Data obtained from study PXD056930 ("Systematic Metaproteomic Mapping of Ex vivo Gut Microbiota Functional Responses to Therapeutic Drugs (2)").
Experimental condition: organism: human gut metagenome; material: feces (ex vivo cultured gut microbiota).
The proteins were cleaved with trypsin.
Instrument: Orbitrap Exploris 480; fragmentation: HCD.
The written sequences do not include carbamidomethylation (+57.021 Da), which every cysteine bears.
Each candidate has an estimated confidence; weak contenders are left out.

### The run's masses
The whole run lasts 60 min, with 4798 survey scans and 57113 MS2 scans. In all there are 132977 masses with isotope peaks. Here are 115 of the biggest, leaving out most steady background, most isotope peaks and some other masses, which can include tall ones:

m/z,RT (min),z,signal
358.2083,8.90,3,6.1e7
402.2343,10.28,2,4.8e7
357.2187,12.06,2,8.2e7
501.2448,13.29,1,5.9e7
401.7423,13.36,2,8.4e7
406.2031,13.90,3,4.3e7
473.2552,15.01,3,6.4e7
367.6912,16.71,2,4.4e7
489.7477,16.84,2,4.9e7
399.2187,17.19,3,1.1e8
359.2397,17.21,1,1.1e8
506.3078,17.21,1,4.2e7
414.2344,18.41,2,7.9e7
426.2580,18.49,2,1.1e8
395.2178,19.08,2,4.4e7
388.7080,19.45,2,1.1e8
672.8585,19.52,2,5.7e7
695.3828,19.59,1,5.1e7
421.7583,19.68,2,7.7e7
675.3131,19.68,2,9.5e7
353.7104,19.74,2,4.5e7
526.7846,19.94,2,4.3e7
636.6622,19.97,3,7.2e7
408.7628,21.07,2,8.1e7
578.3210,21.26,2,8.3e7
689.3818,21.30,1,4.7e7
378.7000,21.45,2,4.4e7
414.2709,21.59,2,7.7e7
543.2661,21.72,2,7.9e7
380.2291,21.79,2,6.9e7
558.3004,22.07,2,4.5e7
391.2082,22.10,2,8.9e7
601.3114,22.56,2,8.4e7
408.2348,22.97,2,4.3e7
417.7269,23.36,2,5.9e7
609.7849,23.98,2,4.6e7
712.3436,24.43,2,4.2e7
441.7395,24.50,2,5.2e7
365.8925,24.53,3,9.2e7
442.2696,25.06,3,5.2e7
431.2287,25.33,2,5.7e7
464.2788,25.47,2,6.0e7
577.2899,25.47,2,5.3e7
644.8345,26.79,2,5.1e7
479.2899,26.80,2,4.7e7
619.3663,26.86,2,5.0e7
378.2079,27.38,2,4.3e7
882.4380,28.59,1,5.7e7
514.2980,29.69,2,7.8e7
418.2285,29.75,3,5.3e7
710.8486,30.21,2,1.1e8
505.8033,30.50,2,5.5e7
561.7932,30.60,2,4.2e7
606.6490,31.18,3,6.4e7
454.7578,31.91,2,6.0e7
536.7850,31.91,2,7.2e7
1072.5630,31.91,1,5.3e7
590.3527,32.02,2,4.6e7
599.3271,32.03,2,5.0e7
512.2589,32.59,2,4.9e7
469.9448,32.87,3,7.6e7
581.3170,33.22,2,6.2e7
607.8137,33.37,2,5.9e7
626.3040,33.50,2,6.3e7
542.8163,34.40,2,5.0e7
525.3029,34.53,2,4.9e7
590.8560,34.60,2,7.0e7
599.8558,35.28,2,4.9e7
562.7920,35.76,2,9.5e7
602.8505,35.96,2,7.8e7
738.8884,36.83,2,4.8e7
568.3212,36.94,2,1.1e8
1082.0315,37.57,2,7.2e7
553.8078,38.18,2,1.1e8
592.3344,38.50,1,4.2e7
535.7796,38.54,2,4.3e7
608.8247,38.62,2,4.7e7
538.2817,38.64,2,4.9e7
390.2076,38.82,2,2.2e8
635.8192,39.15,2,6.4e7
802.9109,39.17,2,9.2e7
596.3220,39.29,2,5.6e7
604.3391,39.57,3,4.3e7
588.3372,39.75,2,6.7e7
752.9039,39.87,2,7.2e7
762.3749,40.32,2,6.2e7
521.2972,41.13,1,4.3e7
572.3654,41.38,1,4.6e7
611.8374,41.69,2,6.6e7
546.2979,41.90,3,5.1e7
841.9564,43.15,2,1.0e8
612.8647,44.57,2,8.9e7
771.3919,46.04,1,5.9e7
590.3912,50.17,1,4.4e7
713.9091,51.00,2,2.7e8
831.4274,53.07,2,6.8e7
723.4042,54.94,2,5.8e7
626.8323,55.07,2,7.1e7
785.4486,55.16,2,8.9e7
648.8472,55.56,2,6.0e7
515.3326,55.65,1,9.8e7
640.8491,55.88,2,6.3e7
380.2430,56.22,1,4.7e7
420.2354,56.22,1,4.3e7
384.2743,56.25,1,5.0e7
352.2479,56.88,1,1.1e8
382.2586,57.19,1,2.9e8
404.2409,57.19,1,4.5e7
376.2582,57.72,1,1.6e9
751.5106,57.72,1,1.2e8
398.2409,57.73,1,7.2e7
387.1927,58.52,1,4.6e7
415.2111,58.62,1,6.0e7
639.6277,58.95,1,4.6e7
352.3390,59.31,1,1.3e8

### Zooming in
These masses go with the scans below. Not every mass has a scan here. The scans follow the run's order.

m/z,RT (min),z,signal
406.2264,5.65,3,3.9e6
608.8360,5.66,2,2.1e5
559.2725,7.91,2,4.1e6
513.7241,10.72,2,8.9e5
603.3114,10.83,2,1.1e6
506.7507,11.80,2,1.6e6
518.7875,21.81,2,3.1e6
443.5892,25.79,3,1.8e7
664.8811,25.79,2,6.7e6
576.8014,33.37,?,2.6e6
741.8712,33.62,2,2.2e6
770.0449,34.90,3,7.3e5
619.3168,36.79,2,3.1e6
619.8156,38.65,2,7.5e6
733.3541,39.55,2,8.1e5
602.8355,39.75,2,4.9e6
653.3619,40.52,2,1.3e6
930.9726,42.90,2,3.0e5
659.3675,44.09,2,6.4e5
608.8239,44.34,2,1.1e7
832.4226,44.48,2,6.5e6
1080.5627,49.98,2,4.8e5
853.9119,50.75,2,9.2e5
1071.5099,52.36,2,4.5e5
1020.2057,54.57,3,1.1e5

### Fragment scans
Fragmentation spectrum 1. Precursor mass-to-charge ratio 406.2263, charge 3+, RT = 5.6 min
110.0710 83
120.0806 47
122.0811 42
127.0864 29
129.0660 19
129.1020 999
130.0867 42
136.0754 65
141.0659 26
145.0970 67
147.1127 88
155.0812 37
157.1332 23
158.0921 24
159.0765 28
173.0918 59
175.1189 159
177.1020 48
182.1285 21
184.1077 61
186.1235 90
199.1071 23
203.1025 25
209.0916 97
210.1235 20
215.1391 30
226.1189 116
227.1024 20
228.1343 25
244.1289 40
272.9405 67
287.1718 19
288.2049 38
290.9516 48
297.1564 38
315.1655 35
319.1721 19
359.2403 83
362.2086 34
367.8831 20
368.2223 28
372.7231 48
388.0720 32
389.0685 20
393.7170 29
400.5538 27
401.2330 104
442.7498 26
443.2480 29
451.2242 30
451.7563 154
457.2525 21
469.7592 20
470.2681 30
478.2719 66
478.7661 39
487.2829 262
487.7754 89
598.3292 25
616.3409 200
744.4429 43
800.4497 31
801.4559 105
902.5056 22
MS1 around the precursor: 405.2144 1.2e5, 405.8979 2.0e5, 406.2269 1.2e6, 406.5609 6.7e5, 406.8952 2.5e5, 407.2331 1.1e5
Putative IDs:
* DKATGKEQAIR (almost certain, 99%)
Annotation:
- TG-H2O internal, 141.0659
- AT-CO internal, 145.0970
- AT-H2O internal, 155.0812
- y1-NH3, 158.0921
- TG internal, 159.0765
- AT internal, 173.0918
- y1, 175.1189
- GK internal, 186.1235
- b2-H2O, 226.1189
- b2-NH3, 227.1024
- b2, 244.1289
- a3, 287.1718
- y2, 288.2049
- b3-H2O, 297.1564
- b3, 315.1655
- y3, 359.2403
- y10+++, 367.8831
- y6++, 372.7231
- p-NH3+++, 400.5538
- y7++, 401.2330
- y8-H2O++, 442.7498
- y8-NH3++, 443.2480
- y8++, 451.7563
- y4-NH3, 470.2681
- y9-H2O++, 478.2719
- y9-NH3++, 478.7661
- y5-H2O, 598.3292
- y5, 616.3409
- y6, 744.4429
- y7, 801.4559
- y8, 902.5056

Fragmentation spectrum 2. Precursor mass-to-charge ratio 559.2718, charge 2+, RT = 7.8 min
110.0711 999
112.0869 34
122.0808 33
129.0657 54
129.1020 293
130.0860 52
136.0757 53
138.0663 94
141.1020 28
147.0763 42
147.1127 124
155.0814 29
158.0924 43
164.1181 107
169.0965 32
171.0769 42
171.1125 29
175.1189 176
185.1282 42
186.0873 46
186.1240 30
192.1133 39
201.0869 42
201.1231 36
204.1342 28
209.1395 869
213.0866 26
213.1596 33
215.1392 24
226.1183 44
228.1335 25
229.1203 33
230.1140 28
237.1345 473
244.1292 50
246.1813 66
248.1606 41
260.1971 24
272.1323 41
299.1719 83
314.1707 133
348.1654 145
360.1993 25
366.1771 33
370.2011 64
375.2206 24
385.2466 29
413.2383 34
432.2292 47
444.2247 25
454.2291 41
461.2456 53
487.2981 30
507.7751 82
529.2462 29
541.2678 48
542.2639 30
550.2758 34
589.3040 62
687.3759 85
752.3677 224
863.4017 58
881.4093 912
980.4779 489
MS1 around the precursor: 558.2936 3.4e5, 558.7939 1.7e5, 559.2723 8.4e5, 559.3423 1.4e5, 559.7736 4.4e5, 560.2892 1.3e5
Putative IDs:
* HVEYQTANR (almost certain, 99%)
Annotation:
- imm(H), 110.0711
- imm(R-NH3), 112.0869
- imm(Y), 136.0757
- y1-NH3, 158.0924
- y1, 175.1189
- AN internal, 186.0873
- VE-CO internal, 201.1231
- a2, 209.1395
- VE internal, 229.1203
- QT internal, 230.1140
- b2, 237.1345
- y2-NH3, 272.1323
- b3-H2O, 348.1654
- y3, 360.1993
- b3, 366.1771
- y4-NH3, 444.2247
- y4, 461.2456
- y5, 589.3040
- y6, 752.3677
- y7-H2O, 863.4017
- y7, 881.4093
- y8, 980.4779

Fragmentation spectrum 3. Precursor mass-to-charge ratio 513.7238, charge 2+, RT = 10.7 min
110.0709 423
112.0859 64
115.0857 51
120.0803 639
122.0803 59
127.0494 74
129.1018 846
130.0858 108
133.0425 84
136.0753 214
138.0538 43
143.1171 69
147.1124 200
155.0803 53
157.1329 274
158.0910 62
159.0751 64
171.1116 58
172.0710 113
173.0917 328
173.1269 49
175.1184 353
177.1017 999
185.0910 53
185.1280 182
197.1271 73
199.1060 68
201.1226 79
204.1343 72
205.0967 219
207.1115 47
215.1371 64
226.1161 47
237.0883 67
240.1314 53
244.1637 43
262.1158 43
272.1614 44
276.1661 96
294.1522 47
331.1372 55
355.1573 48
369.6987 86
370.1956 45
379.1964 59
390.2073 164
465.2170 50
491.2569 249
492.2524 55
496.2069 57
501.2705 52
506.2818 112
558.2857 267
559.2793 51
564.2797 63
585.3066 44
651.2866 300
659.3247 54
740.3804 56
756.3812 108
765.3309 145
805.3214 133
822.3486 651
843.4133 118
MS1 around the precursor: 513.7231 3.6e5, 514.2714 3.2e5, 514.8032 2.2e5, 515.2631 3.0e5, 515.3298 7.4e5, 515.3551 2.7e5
Putative IDs:
* GFGNCTNTR (almost certain, 99%)
Annotation:
- imm(R-NH3), 112.0859
- imm(F), 120.0803
- imm(C(cam)), 133.0425
- y1-NH3, 158.0910
- GN internal, 172.0710
- y1, 175.1184
- a2, 177.1017
- b2, 205.0967
- b3, 262.1158
- y2, 276.1661
- y3, 390.2073
- y4, 491.2569
- y5, 651.2866
- y6, 765.3309
- y7-NH3, 805.3214
- y7, 822.3486

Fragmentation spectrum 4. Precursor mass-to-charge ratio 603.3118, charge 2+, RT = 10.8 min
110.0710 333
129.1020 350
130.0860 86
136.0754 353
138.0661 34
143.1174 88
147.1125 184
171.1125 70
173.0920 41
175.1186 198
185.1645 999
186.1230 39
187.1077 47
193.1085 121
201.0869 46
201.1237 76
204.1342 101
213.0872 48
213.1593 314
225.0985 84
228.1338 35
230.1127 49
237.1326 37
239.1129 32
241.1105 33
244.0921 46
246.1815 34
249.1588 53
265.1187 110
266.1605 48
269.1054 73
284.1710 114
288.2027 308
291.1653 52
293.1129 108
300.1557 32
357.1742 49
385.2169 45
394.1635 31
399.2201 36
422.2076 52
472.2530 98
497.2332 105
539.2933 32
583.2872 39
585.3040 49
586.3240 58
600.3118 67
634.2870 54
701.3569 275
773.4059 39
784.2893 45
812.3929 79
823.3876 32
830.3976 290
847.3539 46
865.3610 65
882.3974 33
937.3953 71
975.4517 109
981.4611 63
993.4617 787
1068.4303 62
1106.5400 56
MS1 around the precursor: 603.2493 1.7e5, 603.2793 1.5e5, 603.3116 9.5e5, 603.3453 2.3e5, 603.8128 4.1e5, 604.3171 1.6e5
Putative IDs:
* VIYETQSTHK (almost certain, 99%)
Annotation:
- imm(H), 110.0710
- y1-H2O, 129.1020
- y1-NH3, 130.0860
- imm(Y), 136.0754
- y1, 147.1125
- a2, 185.1645
- b2, 213.1593
- TQ internal, 230.1127
- TH internal, 239.1129
- YE-CO internal, 265.1187
- y2-H2O, 266.1605
- y2, 284.1710
- YE internal, 293.1129
- y3, 385.2169
- y4, 472.2530
- y8++, 497.2332
- y5-NH3, 583.2872
- y5, 600.3118
- y6, 701.3569
- y7-H2O, 812.3929
- y7, 830.3976
- y8-H2O, 975.4517
- y8, 993.4617
- y9, 1106.5400

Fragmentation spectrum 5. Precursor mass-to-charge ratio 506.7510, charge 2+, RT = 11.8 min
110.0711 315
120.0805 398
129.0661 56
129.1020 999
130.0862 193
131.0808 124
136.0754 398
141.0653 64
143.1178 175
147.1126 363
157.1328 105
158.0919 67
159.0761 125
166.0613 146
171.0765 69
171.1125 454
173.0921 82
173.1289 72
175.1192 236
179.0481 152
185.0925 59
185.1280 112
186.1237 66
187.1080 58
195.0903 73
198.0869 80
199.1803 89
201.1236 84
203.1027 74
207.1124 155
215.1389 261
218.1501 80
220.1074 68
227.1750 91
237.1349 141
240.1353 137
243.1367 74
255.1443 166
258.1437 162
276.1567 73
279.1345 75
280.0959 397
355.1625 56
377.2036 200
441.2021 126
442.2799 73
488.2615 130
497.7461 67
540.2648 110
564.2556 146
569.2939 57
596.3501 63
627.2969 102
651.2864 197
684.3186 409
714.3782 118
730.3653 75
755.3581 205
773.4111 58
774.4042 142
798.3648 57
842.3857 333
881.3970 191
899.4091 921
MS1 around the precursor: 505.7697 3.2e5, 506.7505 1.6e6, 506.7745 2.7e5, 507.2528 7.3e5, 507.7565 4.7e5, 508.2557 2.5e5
Putative IDs:
* IGSAGSYTEK (almost certain, 99%)
Annotation:
- AG internal, 129.0661
- y1-H2O, 129.1020
- y1-NH3, 130.0862
- SA-CO internal, 131.0808
- imm(Y), 136.0754
- SA-H2O internal, 141.0653
- a2, 143.1178
- y1, 147.1126
- SA internal, 159.0761
- b2, 171.1125
- b3-H2O, 240.1353
- b3, 258.1437
- y2, 276.1567
- y3, 377.2036
- y9-H2O++, 441.2021
- p-H2O++, 497.7461
- y4, 540.2648
- y5, 627.2969
- y6, 684.3186
- y7, 755.3581
- y8, 842.3857
- y9-H2O, 881.3970
- y9, 899.4091

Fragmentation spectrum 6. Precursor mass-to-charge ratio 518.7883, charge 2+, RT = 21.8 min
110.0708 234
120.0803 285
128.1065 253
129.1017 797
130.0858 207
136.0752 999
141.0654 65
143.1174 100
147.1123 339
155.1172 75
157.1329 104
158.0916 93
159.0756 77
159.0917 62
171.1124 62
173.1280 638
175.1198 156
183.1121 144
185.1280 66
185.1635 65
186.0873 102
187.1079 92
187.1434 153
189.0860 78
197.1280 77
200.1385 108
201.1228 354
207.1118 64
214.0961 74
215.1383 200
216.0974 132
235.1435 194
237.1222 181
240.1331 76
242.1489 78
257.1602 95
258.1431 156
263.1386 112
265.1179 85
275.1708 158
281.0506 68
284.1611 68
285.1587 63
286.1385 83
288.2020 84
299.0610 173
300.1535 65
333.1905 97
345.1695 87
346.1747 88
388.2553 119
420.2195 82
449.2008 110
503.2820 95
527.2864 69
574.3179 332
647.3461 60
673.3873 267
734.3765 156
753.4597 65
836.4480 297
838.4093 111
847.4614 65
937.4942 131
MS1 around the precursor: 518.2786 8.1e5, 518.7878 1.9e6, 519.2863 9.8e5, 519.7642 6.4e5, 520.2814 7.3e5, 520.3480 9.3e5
Putative IDs:
* VTYVADIQK (almost certain, 99%)
Annotation:
- y1-H2O, 129.1017
- y1-NH3, 130.0858
- imm(Y), 136.0752
- VA-CO internal, 143.1174
- y1, 147.1123
- VA internal, 171.1124
- a2, 173.1280
- b2-H2O, 183.1121
- b2, 201.1228
- YV-CO internal, 235.1435
- TY-CO internal, 237.1222
- IQ internal, 242.1489
- y2-H2O, 257.1602
- y2-NH3, 258.1431
- YV internal, 263.1386
- TY internal, 265.1179
- y2, 275.1708
- VAD internal, 286.1385
- ADI internal, 300.1535
- b3-H2O, 346.1747
- y3, 388.2553
- YVAD internal, 449.2008
- y4, 503.2820
- y5, 574.3179
- y6, 673.3873
- y7, 836.4480
- y8, 937.4942

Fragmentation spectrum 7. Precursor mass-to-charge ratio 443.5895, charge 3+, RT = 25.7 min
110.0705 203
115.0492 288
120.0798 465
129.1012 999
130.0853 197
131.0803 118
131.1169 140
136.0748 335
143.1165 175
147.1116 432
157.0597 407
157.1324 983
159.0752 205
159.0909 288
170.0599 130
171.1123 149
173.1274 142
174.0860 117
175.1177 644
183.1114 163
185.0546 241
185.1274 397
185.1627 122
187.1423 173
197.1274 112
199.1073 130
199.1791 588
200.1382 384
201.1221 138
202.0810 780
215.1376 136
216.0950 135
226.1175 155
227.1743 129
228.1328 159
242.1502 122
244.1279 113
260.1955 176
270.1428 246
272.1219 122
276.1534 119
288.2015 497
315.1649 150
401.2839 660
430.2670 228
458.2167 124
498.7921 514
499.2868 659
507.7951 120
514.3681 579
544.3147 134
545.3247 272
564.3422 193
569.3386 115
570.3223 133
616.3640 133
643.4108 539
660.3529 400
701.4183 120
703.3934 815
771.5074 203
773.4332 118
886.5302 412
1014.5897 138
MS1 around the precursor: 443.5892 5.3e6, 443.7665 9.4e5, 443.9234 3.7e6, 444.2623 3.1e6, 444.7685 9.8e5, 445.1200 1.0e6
Putative IDs:
* SNIQDKELILR (almost certain, 99%)
Annotation:
- a2, 174.0860
- y1, 175.1177
- b2-NH3, 185.0546
- b2, 202.0810
- y2, 288.2015
- b3, 315.1649
- y3, 401.2839
- y8-H2O++, 498.7921
- y8-NH3++, 499.2868
- y8++, 507.7951
- y4, 514.3681
- y9++, 564.3422
- y5, 643.4108
- y6, 771.5074
- y7, 886.5302
- y8, 1014.5897

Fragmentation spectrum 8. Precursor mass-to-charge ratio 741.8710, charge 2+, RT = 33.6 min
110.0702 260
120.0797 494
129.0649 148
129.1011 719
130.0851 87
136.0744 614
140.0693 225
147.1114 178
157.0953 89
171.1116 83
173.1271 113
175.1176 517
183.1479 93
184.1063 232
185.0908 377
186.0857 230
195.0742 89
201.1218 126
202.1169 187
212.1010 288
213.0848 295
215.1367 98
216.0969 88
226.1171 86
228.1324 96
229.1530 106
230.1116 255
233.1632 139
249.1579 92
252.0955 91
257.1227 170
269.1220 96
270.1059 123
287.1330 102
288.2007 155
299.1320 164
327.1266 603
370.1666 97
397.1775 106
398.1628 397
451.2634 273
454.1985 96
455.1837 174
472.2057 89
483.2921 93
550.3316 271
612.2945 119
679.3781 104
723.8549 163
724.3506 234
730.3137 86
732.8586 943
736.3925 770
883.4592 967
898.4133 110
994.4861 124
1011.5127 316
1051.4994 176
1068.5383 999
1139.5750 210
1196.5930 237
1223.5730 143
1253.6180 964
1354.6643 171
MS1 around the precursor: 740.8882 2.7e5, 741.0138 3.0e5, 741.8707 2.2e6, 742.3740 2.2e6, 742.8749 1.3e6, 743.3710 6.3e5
Putative IDs:
* QTGGAGQFGEVYLR (almost certain, 99%)
Annotation:
- imm(F), 120.0797
- GA internal, 129.0649
- imm(Y), 136.0744
- y1, 175.1176
- GQ internal, 186.0857
- a2, 202.1169
- b2-H2O, 212.1010
- b2-NH3, 213.0848
- TGG internal, 216.0969
- b2, 230.1116
- AGQ internal, 257.1227
- b3-H2O, 269.1220
- b3-NH3, 270.1059
- b3, 287.1330
- y2, 288.2007
- b4-NH3, 327.1266
- b5-H2O, 397.1775
- b5-NH3, 398.1628
- y3, 451.2634
- b6-H2O, 454.1985
- b6-NH3, 455.1837
- y4, 550.3316
- y5, 679.3781
- b8-NH3, 730.3137
- p-H2O++, 732.8586
- y6, 736.3925
- y7, 883.4592
- y8-NH3, 994.4861
- y8, 1011.5127
- y9, 1068.5383
- y10, 1139.5750
- y11, 1196.5930
- y12, 1253.6180
- y13, 1354.6643

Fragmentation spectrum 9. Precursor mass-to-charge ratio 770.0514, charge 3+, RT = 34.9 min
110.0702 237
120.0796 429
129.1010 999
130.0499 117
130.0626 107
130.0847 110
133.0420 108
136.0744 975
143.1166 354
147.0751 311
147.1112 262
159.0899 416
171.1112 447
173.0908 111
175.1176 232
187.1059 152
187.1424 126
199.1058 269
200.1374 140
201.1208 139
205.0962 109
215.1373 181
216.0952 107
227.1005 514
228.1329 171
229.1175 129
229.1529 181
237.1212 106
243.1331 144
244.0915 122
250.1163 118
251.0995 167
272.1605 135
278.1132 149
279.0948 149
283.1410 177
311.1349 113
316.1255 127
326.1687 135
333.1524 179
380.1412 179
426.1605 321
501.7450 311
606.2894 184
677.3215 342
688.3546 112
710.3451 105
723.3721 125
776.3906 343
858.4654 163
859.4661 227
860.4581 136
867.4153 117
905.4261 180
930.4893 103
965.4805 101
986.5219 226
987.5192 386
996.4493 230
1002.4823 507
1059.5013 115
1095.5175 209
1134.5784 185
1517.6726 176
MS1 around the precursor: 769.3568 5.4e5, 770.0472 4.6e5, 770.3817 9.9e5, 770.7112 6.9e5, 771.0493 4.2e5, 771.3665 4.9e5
Putative IDs:
* VATYDLKPEMSAPEVAAECVK (highly likely, 90%)
Annotation:
- y1-H2O, 129.1010
- y1-NH3, 130.0847
- imm(C(cam)), 133.0420
- imm(Y), 136.0744
- a2, 143.1166
- y1, 147.1112
- b2, 171.1112
- y2-NH3, 229.1529
- b3, 272.1605
- PEV internal, 326.1687
- TYD internal, 380.1412
- y9++, 501.7450
- y5, 606.2894
- y6, 677.3215
- y7, 776.3906
- y8, 905.4261
- y9, 1002.4823
- y14, 1517.6726

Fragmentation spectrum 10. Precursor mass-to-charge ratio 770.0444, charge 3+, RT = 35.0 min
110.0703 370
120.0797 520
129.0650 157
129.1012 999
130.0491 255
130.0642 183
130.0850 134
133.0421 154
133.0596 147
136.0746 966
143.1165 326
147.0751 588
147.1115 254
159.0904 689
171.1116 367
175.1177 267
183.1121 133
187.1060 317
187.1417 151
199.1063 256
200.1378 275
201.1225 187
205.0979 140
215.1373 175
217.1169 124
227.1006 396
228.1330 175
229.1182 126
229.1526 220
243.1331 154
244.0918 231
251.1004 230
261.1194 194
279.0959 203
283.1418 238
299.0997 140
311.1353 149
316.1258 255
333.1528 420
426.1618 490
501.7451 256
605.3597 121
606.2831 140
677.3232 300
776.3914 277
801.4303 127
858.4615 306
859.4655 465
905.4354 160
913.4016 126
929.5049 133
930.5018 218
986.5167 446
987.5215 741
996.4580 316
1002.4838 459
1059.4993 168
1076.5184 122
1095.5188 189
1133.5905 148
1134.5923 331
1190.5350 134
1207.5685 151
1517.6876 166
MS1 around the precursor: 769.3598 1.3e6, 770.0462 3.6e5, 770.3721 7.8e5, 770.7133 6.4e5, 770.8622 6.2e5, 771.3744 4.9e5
The same precursor as scan 9 and at about the same time. Recurring here: that scan's y1, y5, y6, y7, y8, y9, y9++ and y14.
Putative IDs:
* VATYDLKPEMSAPEVAAECVK (highly likely, 90%)
Annotation:
- y1-H2O, 129.1012
- y1-NH3, 130.0850
- imm(C(cam)), 133.0421
- imm(Y), 136.0746
- a2, 143.1165
- y1, 147.1115
- b2, 171.1116
- y2-NH3, 229.1526
- y9++, 501.7451
- y5, 606.2831
- y6, 677.3232
- y7, 776.3914
- y8, 905.4354
- y9, 1002.4838
- y14, 1517.6876

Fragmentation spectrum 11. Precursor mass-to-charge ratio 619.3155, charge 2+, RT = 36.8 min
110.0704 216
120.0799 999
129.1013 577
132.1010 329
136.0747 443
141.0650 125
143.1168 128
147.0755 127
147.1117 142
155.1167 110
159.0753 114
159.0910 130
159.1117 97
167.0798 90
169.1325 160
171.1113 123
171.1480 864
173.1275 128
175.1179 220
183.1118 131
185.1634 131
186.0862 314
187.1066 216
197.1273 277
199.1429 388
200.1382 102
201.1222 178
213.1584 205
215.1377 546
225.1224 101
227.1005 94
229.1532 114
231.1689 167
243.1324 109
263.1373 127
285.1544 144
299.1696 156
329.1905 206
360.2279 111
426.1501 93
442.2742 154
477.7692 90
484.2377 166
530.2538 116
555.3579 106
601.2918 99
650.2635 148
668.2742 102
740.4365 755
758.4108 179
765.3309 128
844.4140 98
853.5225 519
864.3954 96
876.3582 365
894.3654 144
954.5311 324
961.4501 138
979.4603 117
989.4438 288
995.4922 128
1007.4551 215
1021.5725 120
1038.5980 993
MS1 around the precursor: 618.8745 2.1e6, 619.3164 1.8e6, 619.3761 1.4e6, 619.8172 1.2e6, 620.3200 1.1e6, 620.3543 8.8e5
Putative IDs:
* ELGCAHPEIVL (almost certain, 99%)
Annotation:
- imm(H), 110.0704
- y1, 132.1010
- y2-H2O, 213.1584
- a2, 215.1377
- b2-H2O, 225.1224
- y2, 231.1689
- b2, 243.1324
- GCAH internal, 426.1501
- b6-H2O, 650.2635
- b6, 668.2742
- b7, 765.3309
- b8-H2O, 876.3582
- b8, 894.3654
- a9, 979.4603
- b9-H2O, 989.4438
- y9, 995.4922
- b9, 1007.4551

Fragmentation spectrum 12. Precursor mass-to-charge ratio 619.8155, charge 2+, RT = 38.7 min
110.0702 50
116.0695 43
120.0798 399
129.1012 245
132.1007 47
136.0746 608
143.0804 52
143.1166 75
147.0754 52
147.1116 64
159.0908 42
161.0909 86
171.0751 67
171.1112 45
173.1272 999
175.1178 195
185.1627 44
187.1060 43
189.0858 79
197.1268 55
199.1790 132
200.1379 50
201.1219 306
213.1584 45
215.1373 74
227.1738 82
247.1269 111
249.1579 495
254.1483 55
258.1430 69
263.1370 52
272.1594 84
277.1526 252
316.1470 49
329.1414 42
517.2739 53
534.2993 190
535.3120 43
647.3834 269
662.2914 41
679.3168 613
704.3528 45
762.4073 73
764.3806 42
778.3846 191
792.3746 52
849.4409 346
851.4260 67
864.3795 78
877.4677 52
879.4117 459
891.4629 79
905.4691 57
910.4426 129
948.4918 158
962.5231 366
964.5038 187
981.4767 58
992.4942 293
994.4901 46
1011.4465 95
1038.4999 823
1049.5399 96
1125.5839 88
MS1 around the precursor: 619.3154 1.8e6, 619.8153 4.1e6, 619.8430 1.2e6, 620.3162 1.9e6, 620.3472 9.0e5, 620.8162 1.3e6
Putative IDs:
* TVGAGQITEIID with a sodium ion in place of a proton (+21.982 Da) (unlocalised) (less likely, 20%)
* TVGAGQITELLD with a sodium ion in place of a proton (+21.982 Da); the site is not settled (less likely, 20%)
* another sequence or form (about even, 60%)
Leucine and isoleucine cannot be told apart here.
Annotation for the first candidate:
- a2, 173.1272
- b2, 201.1219
- y2, 247.1269
- b3, 258.1430
- b9, 879.4117
- y8, 910.4426
- a10, 964.5038
- y9, 981.4767
- b10, 992.4942
- y10, 1038.4999

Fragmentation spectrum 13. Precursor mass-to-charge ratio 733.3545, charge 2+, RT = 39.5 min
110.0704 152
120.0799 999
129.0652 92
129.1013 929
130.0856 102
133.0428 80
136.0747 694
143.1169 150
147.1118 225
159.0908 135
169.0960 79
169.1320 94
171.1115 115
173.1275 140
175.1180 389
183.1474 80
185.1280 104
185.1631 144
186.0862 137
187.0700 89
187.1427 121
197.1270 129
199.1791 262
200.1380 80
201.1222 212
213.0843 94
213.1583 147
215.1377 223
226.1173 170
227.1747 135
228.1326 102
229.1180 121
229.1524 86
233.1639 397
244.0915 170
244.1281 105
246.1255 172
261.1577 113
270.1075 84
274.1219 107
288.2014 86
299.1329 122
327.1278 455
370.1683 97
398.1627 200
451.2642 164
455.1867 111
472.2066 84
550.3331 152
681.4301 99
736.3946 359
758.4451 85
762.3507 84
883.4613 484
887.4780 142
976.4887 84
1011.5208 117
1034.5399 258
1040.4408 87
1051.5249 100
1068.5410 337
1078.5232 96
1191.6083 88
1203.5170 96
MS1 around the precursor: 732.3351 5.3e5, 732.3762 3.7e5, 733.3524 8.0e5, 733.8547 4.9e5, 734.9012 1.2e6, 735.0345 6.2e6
Relative to scan 8, the neutral mass is about 17.03 Da lighter. Shared peaks include scan 8's y1, y2, y3, y4, y6, y7, y8 and y9. Shifted by that mass: scan 8's b2 to 213.0843, b3 to 270.1075.
Putative IDs:
* [Gln->pyro-Glu]-QTGGAGQFGEVYLR (almost certain, 99%)
Annotation:
- imm(F), 120.0799
- GA internal, 129.0652
- imm(Y), 136.0747
- y1, 175.1180
- GQ internal, 186.0862
- GE internal, 187.0700
- EV-CO internal, 201.1222
- b2, 213.0843
- EV internal, 229.1180
- b3, 270.1075
- y2, 288.2014
- a4, 299.1329
- b4, 327.1278
- a5, 370.1683
- b5, 398.1627
- y3, 451.2642
- b6, 455.1867
- y4, 550.3331
- y6, 736.3946
- y7, 883.4613
- y8, 1011.5208
- y9, 1068.5410

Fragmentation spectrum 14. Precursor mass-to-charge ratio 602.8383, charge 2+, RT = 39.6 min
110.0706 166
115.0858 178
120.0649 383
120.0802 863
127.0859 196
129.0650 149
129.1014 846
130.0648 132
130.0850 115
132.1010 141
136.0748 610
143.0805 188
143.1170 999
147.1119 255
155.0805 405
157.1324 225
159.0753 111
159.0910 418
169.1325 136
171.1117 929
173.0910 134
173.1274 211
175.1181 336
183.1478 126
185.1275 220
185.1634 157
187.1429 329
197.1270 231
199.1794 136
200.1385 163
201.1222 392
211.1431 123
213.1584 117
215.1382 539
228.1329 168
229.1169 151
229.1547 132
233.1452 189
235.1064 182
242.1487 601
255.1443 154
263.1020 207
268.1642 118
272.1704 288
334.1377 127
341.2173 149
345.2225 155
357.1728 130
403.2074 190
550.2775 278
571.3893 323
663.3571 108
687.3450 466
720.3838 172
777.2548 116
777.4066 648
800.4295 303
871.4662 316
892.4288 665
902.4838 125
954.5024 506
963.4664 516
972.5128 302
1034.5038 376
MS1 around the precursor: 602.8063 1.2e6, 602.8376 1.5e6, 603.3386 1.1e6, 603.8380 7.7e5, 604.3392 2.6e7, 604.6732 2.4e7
Putative IDs:
* KAMLQDIATLT (highly likely, 90%)
Annotation:
- y1, 120.0649
- b2, 200.1385
- y2-H2O, 215.1382
- y2, 233.1452
- b6, 687.3450
- b7, 800.4295
- b8, 871.4662
- b9-H2O, 954.5024
- b9, 972.5128

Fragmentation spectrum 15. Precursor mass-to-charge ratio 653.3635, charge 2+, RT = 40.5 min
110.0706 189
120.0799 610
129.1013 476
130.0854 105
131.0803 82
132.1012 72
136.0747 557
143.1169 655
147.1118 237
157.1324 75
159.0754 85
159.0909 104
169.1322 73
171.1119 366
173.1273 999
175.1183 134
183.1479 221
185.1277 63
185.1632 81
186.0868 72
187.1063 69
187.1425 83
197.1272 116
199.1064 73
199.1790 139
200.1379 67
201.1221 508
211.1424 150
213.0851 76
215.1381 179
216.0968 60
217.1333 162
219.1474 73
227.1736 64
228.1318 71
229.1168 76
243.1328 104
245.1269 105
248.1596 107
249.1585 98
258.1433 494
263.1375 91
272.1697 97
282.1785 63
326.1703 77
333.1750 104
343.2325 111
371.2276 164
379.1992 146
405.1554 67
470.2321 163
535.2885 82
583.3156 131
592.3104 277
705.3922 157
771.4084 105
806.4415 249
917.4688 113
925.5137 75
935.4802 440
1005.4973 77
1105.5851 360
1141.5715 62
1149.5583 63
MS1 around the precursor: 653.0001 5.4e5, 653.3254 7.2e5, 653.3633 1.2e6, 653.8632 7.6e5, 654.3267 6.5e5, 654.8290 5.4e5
Putative IDs:
* SLGIETLGGVMTK (highly likely, 90%)
Annotation:
- y1-H2O, 129.1013
- y1-NH3, 130.0854
- LG-CO internal, 143.1169
- y1, 147.1118
- LG internal, 171.1119
- a2, 173.1273
- TL-CO internal, 187.1425
- TL-H2O internal, 197.1272
- b2, 201.1221
- TL internal, 215.1381
- LGG internal, 228.1318
- IE internal, 243.1328
- y2, 248.1596
- b3, 258.1433
- a4, 343.2325
- b4, 371.2276
- y3, 379.1992
- y5, 535.2885
- y6, 592.3104
- y7, 705.3922
- y8, 806.4415
- y9-H2O, 917.4688
- y9, 935.4802
- y11, 1105.5851

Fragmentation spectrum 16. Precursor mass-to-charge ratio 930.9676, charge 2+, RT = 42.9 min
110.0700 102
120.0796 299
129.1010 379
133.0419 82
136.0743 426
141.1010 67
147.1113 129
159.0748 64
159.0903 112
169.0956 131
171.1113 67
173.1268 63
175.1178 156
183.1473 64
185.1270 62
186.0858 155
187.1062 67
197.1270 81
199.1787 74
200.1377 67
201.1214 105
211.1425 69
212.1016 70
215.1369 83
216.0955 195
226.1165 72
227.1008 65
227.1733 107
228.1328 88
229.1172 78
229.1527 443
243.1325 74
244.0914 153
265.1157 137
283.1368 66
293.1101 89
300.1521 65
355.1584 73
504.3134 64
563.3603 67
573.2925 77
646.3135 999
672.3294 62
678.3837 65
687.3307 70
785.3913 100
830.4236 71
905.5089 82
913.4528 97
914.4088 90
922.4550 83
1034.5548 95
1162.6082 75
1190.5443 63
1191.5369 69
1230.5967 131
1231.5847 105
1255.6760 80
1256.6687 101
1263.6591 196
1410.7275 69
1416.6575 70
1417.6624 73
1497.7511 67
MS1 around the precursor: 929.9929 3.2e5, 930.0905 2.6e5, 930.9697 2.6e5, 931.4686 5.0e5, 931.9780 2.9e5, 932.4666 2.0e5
Putative IDs:
* EYASFTQEQVDKIFR (highly likely, 90%)
Annotation:
- imm(F), 120.0796
- imm(Y), 136.0743
- y1, 175.1178
- a2, 265.1157
- b2, 293.1101
- y4, 563.3603
- y9-NH3++, 573.2925
- y5, 678.3837
- y7, 905.5089
- y8, 1034.5548
- y9, 1162.6082
- y10, 1263.6591
- y11, 1410.7275
- y12, 1497.7511

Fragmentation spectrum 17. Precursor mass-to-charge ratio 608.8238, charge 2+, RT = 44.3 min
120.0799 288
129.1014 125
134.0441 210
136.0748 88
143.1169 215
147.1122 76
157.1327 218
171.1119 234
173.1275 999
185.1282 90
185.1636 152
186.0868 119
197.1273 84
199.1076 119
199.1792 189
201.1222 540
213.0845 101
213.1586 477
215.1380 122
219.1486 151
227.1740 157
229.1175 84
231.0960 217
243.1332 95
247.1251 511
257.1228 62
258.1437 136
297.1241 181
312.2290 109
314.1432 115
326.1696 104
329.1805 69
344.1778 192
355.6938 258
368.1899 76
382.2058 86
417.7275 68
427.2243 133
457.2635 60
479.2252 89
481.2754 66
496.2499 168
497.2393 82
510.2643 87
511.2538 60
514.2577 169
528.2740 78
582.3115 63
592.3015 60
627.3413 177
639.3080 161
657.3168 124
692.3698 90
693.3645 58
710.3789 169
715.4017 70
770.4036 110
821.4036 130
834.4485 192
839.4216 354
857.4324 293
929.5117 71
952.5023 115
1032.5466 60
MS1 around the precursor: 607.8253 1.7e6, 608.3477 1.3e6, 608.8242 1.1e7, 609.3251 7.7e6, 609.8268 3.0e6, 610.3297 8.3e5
Putative IDs:
* TVGAGQITEIID (about even, 50%)
* TVGAGQITELLD (about even, 50%)
Leucine and isoleucine cannot be told apart here.
Annotation for the first candidate:
- y1, 134.0441
- a2, 173.1275
- GAG internal, 186.0868
- b2, 201.1222
- y2-H2O, 229.1175
- y2, 247.1251
- AGQ internal, 257.1228
- b3, 258.1437
- GAGQ internal, 314.1432
- ITE-H2O internal, 326.1696
- b4, 329.1805
- ITE internal, 344.1778
- b5-H2O, 368.1899
- ITEI internal, 457.2635
- b6-H2O, 496.2499
- b6, 514.2577
- b7, 627.3413
- b8-H2O, 710.3789
- b9-H2O, 839.4216
- b9, 857.4324
- b10-H2O, 952.5023

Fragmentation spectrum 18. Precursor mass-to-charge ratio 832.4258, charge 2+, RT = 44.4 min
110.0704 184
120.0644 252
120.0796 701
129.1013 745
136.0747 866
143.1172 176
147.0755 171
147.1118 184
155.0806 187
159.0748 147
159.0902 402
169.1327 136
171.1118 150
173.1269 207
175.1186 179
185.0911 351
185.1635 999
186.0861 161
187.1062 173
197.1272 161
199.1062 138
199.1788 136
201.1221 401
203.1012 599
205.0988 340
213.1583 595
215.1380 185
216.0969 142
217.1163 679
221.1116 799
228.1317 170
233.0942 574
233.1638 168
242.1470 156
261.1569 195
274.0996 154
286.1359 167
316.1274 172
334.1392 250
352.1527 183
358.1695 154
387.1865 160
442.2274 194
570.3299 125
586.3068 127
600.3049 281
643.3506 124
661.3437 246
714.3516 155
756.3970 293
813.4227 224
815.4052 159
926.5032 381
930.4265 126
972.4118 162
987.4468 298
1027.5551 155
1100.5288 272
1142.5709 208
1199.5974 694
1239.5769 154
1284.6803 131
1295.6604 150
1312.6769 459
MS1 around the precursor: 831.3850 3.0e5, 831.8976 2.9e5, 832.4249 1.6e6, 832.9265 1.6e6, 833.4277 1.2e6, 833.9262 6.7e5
Putative IDs:
* VLNDKWGITDGLMTT (almost certain, 99%)
Annotation:
- y1, 120.0644
- imm(W), 159.0902
- a2, 185.1635
- y2-H2O, 203.1012
- b2, 213.1583
- y2, 221.1116
- TDG internal, 274.0996
- DGL internal, 286.1359
- y3-H2O, 334.1392
- y3, 352.1527
- NDK internal, 358.1695
- GITD internal, 387.1865
- b4, 442.2274
- b5, 570.3299
- b11++, 600.3049
- b6, 756.3970
- b7, 813.4227
- b8, 926.5032
- b9, 1027.5551
- b10, 1142.5709
- b11, 1199.5974
- a12, 1284.6803
- b12-NH3, 1295.6604
- b12, 1312.6769

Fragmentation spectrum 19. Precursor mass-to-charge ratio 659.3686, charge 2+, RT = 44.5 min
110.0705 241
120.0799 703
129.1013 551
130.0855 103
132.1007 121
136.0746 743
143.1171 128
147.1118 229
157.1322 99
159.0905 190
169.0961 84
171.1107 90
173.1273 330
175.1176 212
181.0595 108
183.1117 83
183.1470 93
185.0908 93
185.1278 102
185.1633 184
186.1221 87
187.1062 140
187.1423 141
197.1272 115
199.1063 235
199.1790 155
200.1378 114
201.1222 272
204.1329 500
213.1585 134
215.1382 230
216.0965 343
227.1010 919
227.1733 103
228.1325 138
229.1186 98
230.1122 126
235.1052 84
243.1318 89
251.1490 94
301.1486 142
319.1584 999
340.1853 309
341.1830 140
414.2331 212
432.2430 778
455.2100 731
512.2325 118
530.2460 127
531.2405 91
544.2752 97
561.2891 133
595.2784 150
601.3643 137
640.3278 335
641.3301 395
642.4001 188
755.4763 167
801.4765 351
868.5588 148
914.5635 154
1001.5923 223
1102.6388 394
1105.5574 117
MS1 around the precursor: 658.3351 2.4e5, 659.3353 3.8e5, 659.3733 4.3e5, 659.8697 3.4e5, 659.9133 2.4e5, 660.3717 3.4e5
Putative IDs:
* SQTSLSILELAR (highly likely, 85%)
* another sequence or form (less likely, 15%)
Annotation:
- y1, 175.1176
- b2, 216.0965
- y5, 601.3643
- y7, 801.4765
- y8, 914.5635
- y9, 1001.5923
- y10, 1102.6388

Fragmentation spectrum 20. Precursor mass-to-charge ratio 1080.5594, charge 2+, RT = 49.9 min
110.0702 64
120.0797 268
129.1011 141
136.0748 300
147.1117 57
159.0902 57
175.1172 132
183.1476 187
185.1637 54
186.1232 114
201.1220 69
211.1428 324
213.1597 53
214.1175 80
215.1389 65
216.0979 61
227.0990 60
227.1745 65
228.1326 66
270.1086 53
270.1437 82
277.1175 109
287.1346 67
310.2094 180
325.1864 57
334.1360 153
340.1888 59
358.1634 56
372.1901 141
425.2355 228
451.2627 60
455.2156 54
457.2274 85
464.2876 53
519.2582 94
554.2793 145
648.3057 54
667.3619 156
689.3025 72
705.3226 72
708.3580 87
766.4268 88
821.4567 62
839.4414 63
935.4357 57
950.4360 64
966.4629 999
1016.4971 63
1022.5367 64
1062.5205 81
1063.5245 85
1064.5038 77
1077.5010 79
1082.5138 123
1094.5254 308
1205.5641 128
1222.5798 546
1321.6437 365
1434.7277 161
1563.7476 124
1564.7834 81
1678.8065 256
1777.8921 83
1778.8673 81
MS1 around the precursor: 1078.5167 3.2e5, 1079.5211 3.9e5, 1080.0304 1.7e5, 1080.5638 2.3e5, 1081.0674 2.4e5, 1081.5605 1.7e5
Putative IDs: unknown

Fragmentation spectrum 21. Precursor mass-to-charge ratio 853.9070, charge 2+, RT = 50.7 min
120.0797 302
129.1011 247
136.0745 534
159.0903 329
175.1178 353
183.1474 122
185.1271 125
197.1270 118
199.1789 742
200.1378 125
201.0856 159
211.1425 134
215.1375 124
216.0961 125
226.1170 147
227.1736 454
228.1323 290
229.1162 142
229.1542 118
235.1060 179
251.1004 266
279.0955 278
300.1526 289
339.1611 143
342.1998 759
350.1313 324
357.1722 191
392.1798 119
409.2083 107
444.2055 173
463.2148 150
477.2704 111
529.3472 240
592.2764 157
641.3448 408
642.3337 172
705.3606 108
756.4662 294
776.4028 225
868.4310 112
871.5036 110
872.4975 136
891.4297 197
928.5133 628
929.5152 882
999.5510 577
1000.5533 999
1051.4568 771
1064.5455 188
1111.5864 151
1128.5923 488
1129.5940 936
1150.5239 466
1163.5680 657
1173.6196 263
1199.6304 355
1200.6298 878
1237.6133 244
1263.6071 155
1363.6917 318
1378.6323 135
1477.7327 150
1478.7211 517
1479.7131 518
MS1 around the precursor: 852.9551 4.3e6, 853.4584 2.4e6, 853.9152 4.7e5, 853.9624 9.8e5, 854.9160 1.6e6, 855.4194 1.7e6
Putative IDs:
* LNTDLVCDAINTAMR (highly likely, 90%)
Annotation:
- y1, 175.1178
- a2, 200.1378
- b2, 228.1323
- b4, 444.2055
- y5, 592.2764
- y6, 705.3606
- y7, 776.4028
- y8, 891.4297
- y9, 1051.4568
- y10, 1150.5239
- y11, 1263.6071
- y12, 1378.6323

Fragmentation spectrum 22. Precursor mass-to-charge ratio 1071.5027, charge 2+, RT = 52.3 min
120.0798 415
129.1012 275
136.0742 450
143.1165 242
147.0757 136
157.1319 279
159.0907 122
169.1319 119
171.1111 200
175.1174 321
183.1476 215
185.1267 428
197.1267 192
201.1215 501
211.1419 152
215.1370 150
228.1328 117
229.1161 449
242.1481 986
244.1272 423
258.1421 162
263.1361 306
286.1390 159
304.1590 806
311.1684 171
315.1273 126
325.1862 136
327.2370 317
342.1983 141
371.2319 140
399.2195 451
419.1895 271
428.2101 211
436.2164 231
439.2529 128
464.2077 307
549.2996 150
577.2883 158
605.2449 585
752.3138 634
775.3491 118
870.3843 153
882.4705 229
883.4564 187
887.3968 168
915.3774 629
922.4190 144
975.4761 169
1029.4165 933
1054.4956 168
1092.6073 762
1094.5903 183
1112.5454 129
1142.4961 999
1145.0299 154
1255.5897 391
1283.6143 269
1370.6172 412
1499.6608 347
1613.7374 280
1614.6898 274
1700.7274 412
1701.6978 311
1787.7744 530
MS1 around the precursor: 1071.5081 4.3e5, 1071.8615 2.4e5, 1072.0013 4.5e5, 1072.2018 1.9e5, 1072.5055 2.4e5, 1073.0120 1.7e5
Putative IDs:
* ALGLSSNEDILNYFGEDER (almost certain, 99%)
Annotation:
- imm(F), 120.0798
- imm(Y), 136.0742
- LG-CO internal, 143.1165
- a2, 157.1319
- LG internal, 171.1111
- y1, 175.1174
- b2, 185.1267
- LS internal, 201.1215
- LN internal, 228.1328
- DI internal, 229.1161
- b3, 242.1481
- GLS internal, 258.1421
- y2, 304.1590
- DIL internal, 342.1983
- y3, 419.1895
- y5, 605.2449
- y6, 752.3138
- b9-NH3, 870.3843
- b9, 887.3968
- y7, 915.3774
- y8, 1029.4165
- y9, 1142.4961
- y10, 1255.5897
- y11, 1370.6172
- y12, 1499.6608
- y14, 1700.7274
- y15, 1787.7744

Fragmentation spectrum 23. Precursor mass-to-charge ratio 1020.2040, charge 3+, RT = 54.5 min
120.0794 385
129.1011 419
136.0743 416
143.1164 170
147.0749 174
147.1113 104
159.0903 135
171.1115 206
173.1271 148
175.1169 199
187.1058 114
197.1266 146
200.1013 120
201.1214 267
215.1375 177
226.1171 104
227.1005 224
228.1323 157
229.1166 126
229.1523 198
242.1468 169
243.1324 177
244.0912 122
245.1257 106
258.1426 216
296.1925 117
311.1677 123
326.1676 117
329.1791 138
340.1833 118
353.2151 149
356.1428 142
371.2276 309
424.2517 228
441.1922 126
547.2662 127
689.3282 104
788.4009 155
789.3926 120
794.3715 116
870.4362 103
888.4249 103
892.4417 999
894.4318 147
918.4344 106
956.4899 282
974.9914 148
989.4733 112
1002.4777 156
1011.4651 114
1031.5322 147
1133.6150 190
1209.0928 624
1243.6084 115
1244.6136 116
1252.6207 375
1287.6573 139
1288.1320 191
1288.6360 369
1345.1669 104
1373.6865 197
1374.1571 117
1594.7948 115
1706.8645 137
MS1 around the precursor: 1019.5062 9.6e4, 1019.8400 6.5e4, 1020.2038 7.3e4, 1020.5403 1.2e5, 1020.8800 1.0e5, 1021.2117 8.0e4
Putative IDs:
* ISIGLASPEEILENSSGEVLKPETINYR (highly likely, 90%)
Annotation:
- imm(Y), 136.0743
- a2, 173.1271
- y1, 175.1169
- b2, 201.1214
- GLA internal, 242.1468
- SIG internal, 258.1426
- b3-H2O, 296.1925
- TIN-H2O internal, 311.1677
- TIN internal, 329.1791
- b4-H2O, 353.2151
- PEE internal, 356.1428
- b4, 371.2276
- y14-NH3++, 788.4009
- y7, 892.4417
- y17++, 974.9914
- y18++, 1031.5322
- y9, 1133.6150
- y21++, 1209.0928
- y22-H2O++, 1243.6084
- y22++, 1252.6207
- y23++, 1288.1320
- y23++ isotope, 1288.6360
- y15, 1706.8645

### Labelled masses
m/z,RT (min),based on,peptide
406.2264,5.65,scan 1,DKATGKEQAIR
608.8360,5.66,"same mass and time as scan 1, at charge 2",DKATGKEQAIR
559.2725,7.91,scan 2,HVEYQTANR
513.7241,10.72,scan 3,GFGNCTNTR
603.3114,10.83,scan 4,VIYETQSTHK
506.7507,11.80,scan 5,IGSAGSYTEK
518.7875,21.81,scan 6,VTYVADIQK
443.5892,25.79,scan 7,SNIQDKELILR
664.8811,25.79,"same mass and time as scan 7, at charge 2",SNIQDKELILR
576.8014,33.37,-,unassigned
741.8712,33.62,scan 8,QTGGAGQFGEVYLR
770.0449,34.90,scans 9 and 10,VATYDLKPEMSAPEVAAECVK
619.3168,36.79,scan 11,ELGCAHPEIVL
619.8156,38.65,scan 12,TVGAGQITEIID + a sodium ion in place of a proton (+21.982 Da) (site open) (only a guess)
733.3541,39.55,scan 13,[Gln->pyro-Glu]-QTGGAGQFGEVYLR
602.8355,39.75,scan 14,KAMLQDIATLT
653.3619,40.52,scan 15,SLGIETLGGVMTK
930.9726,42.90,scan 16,EYASFTQEQVDKIFR
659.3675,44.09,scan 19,SQTSLSILELAR
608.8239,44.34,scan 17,TVGAGQITEIID (I or L uncertain)
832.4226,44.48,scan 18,VLNDKWGITDGLMTT
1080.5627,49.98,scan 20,unassigned
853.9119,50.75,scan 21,LNTDLVCDAINTAMR
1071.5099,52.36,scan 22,ALGLSSNEDILNYFGEDER
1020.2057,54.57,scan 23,ISIGLASPEEILENSSGEVLKPETINYR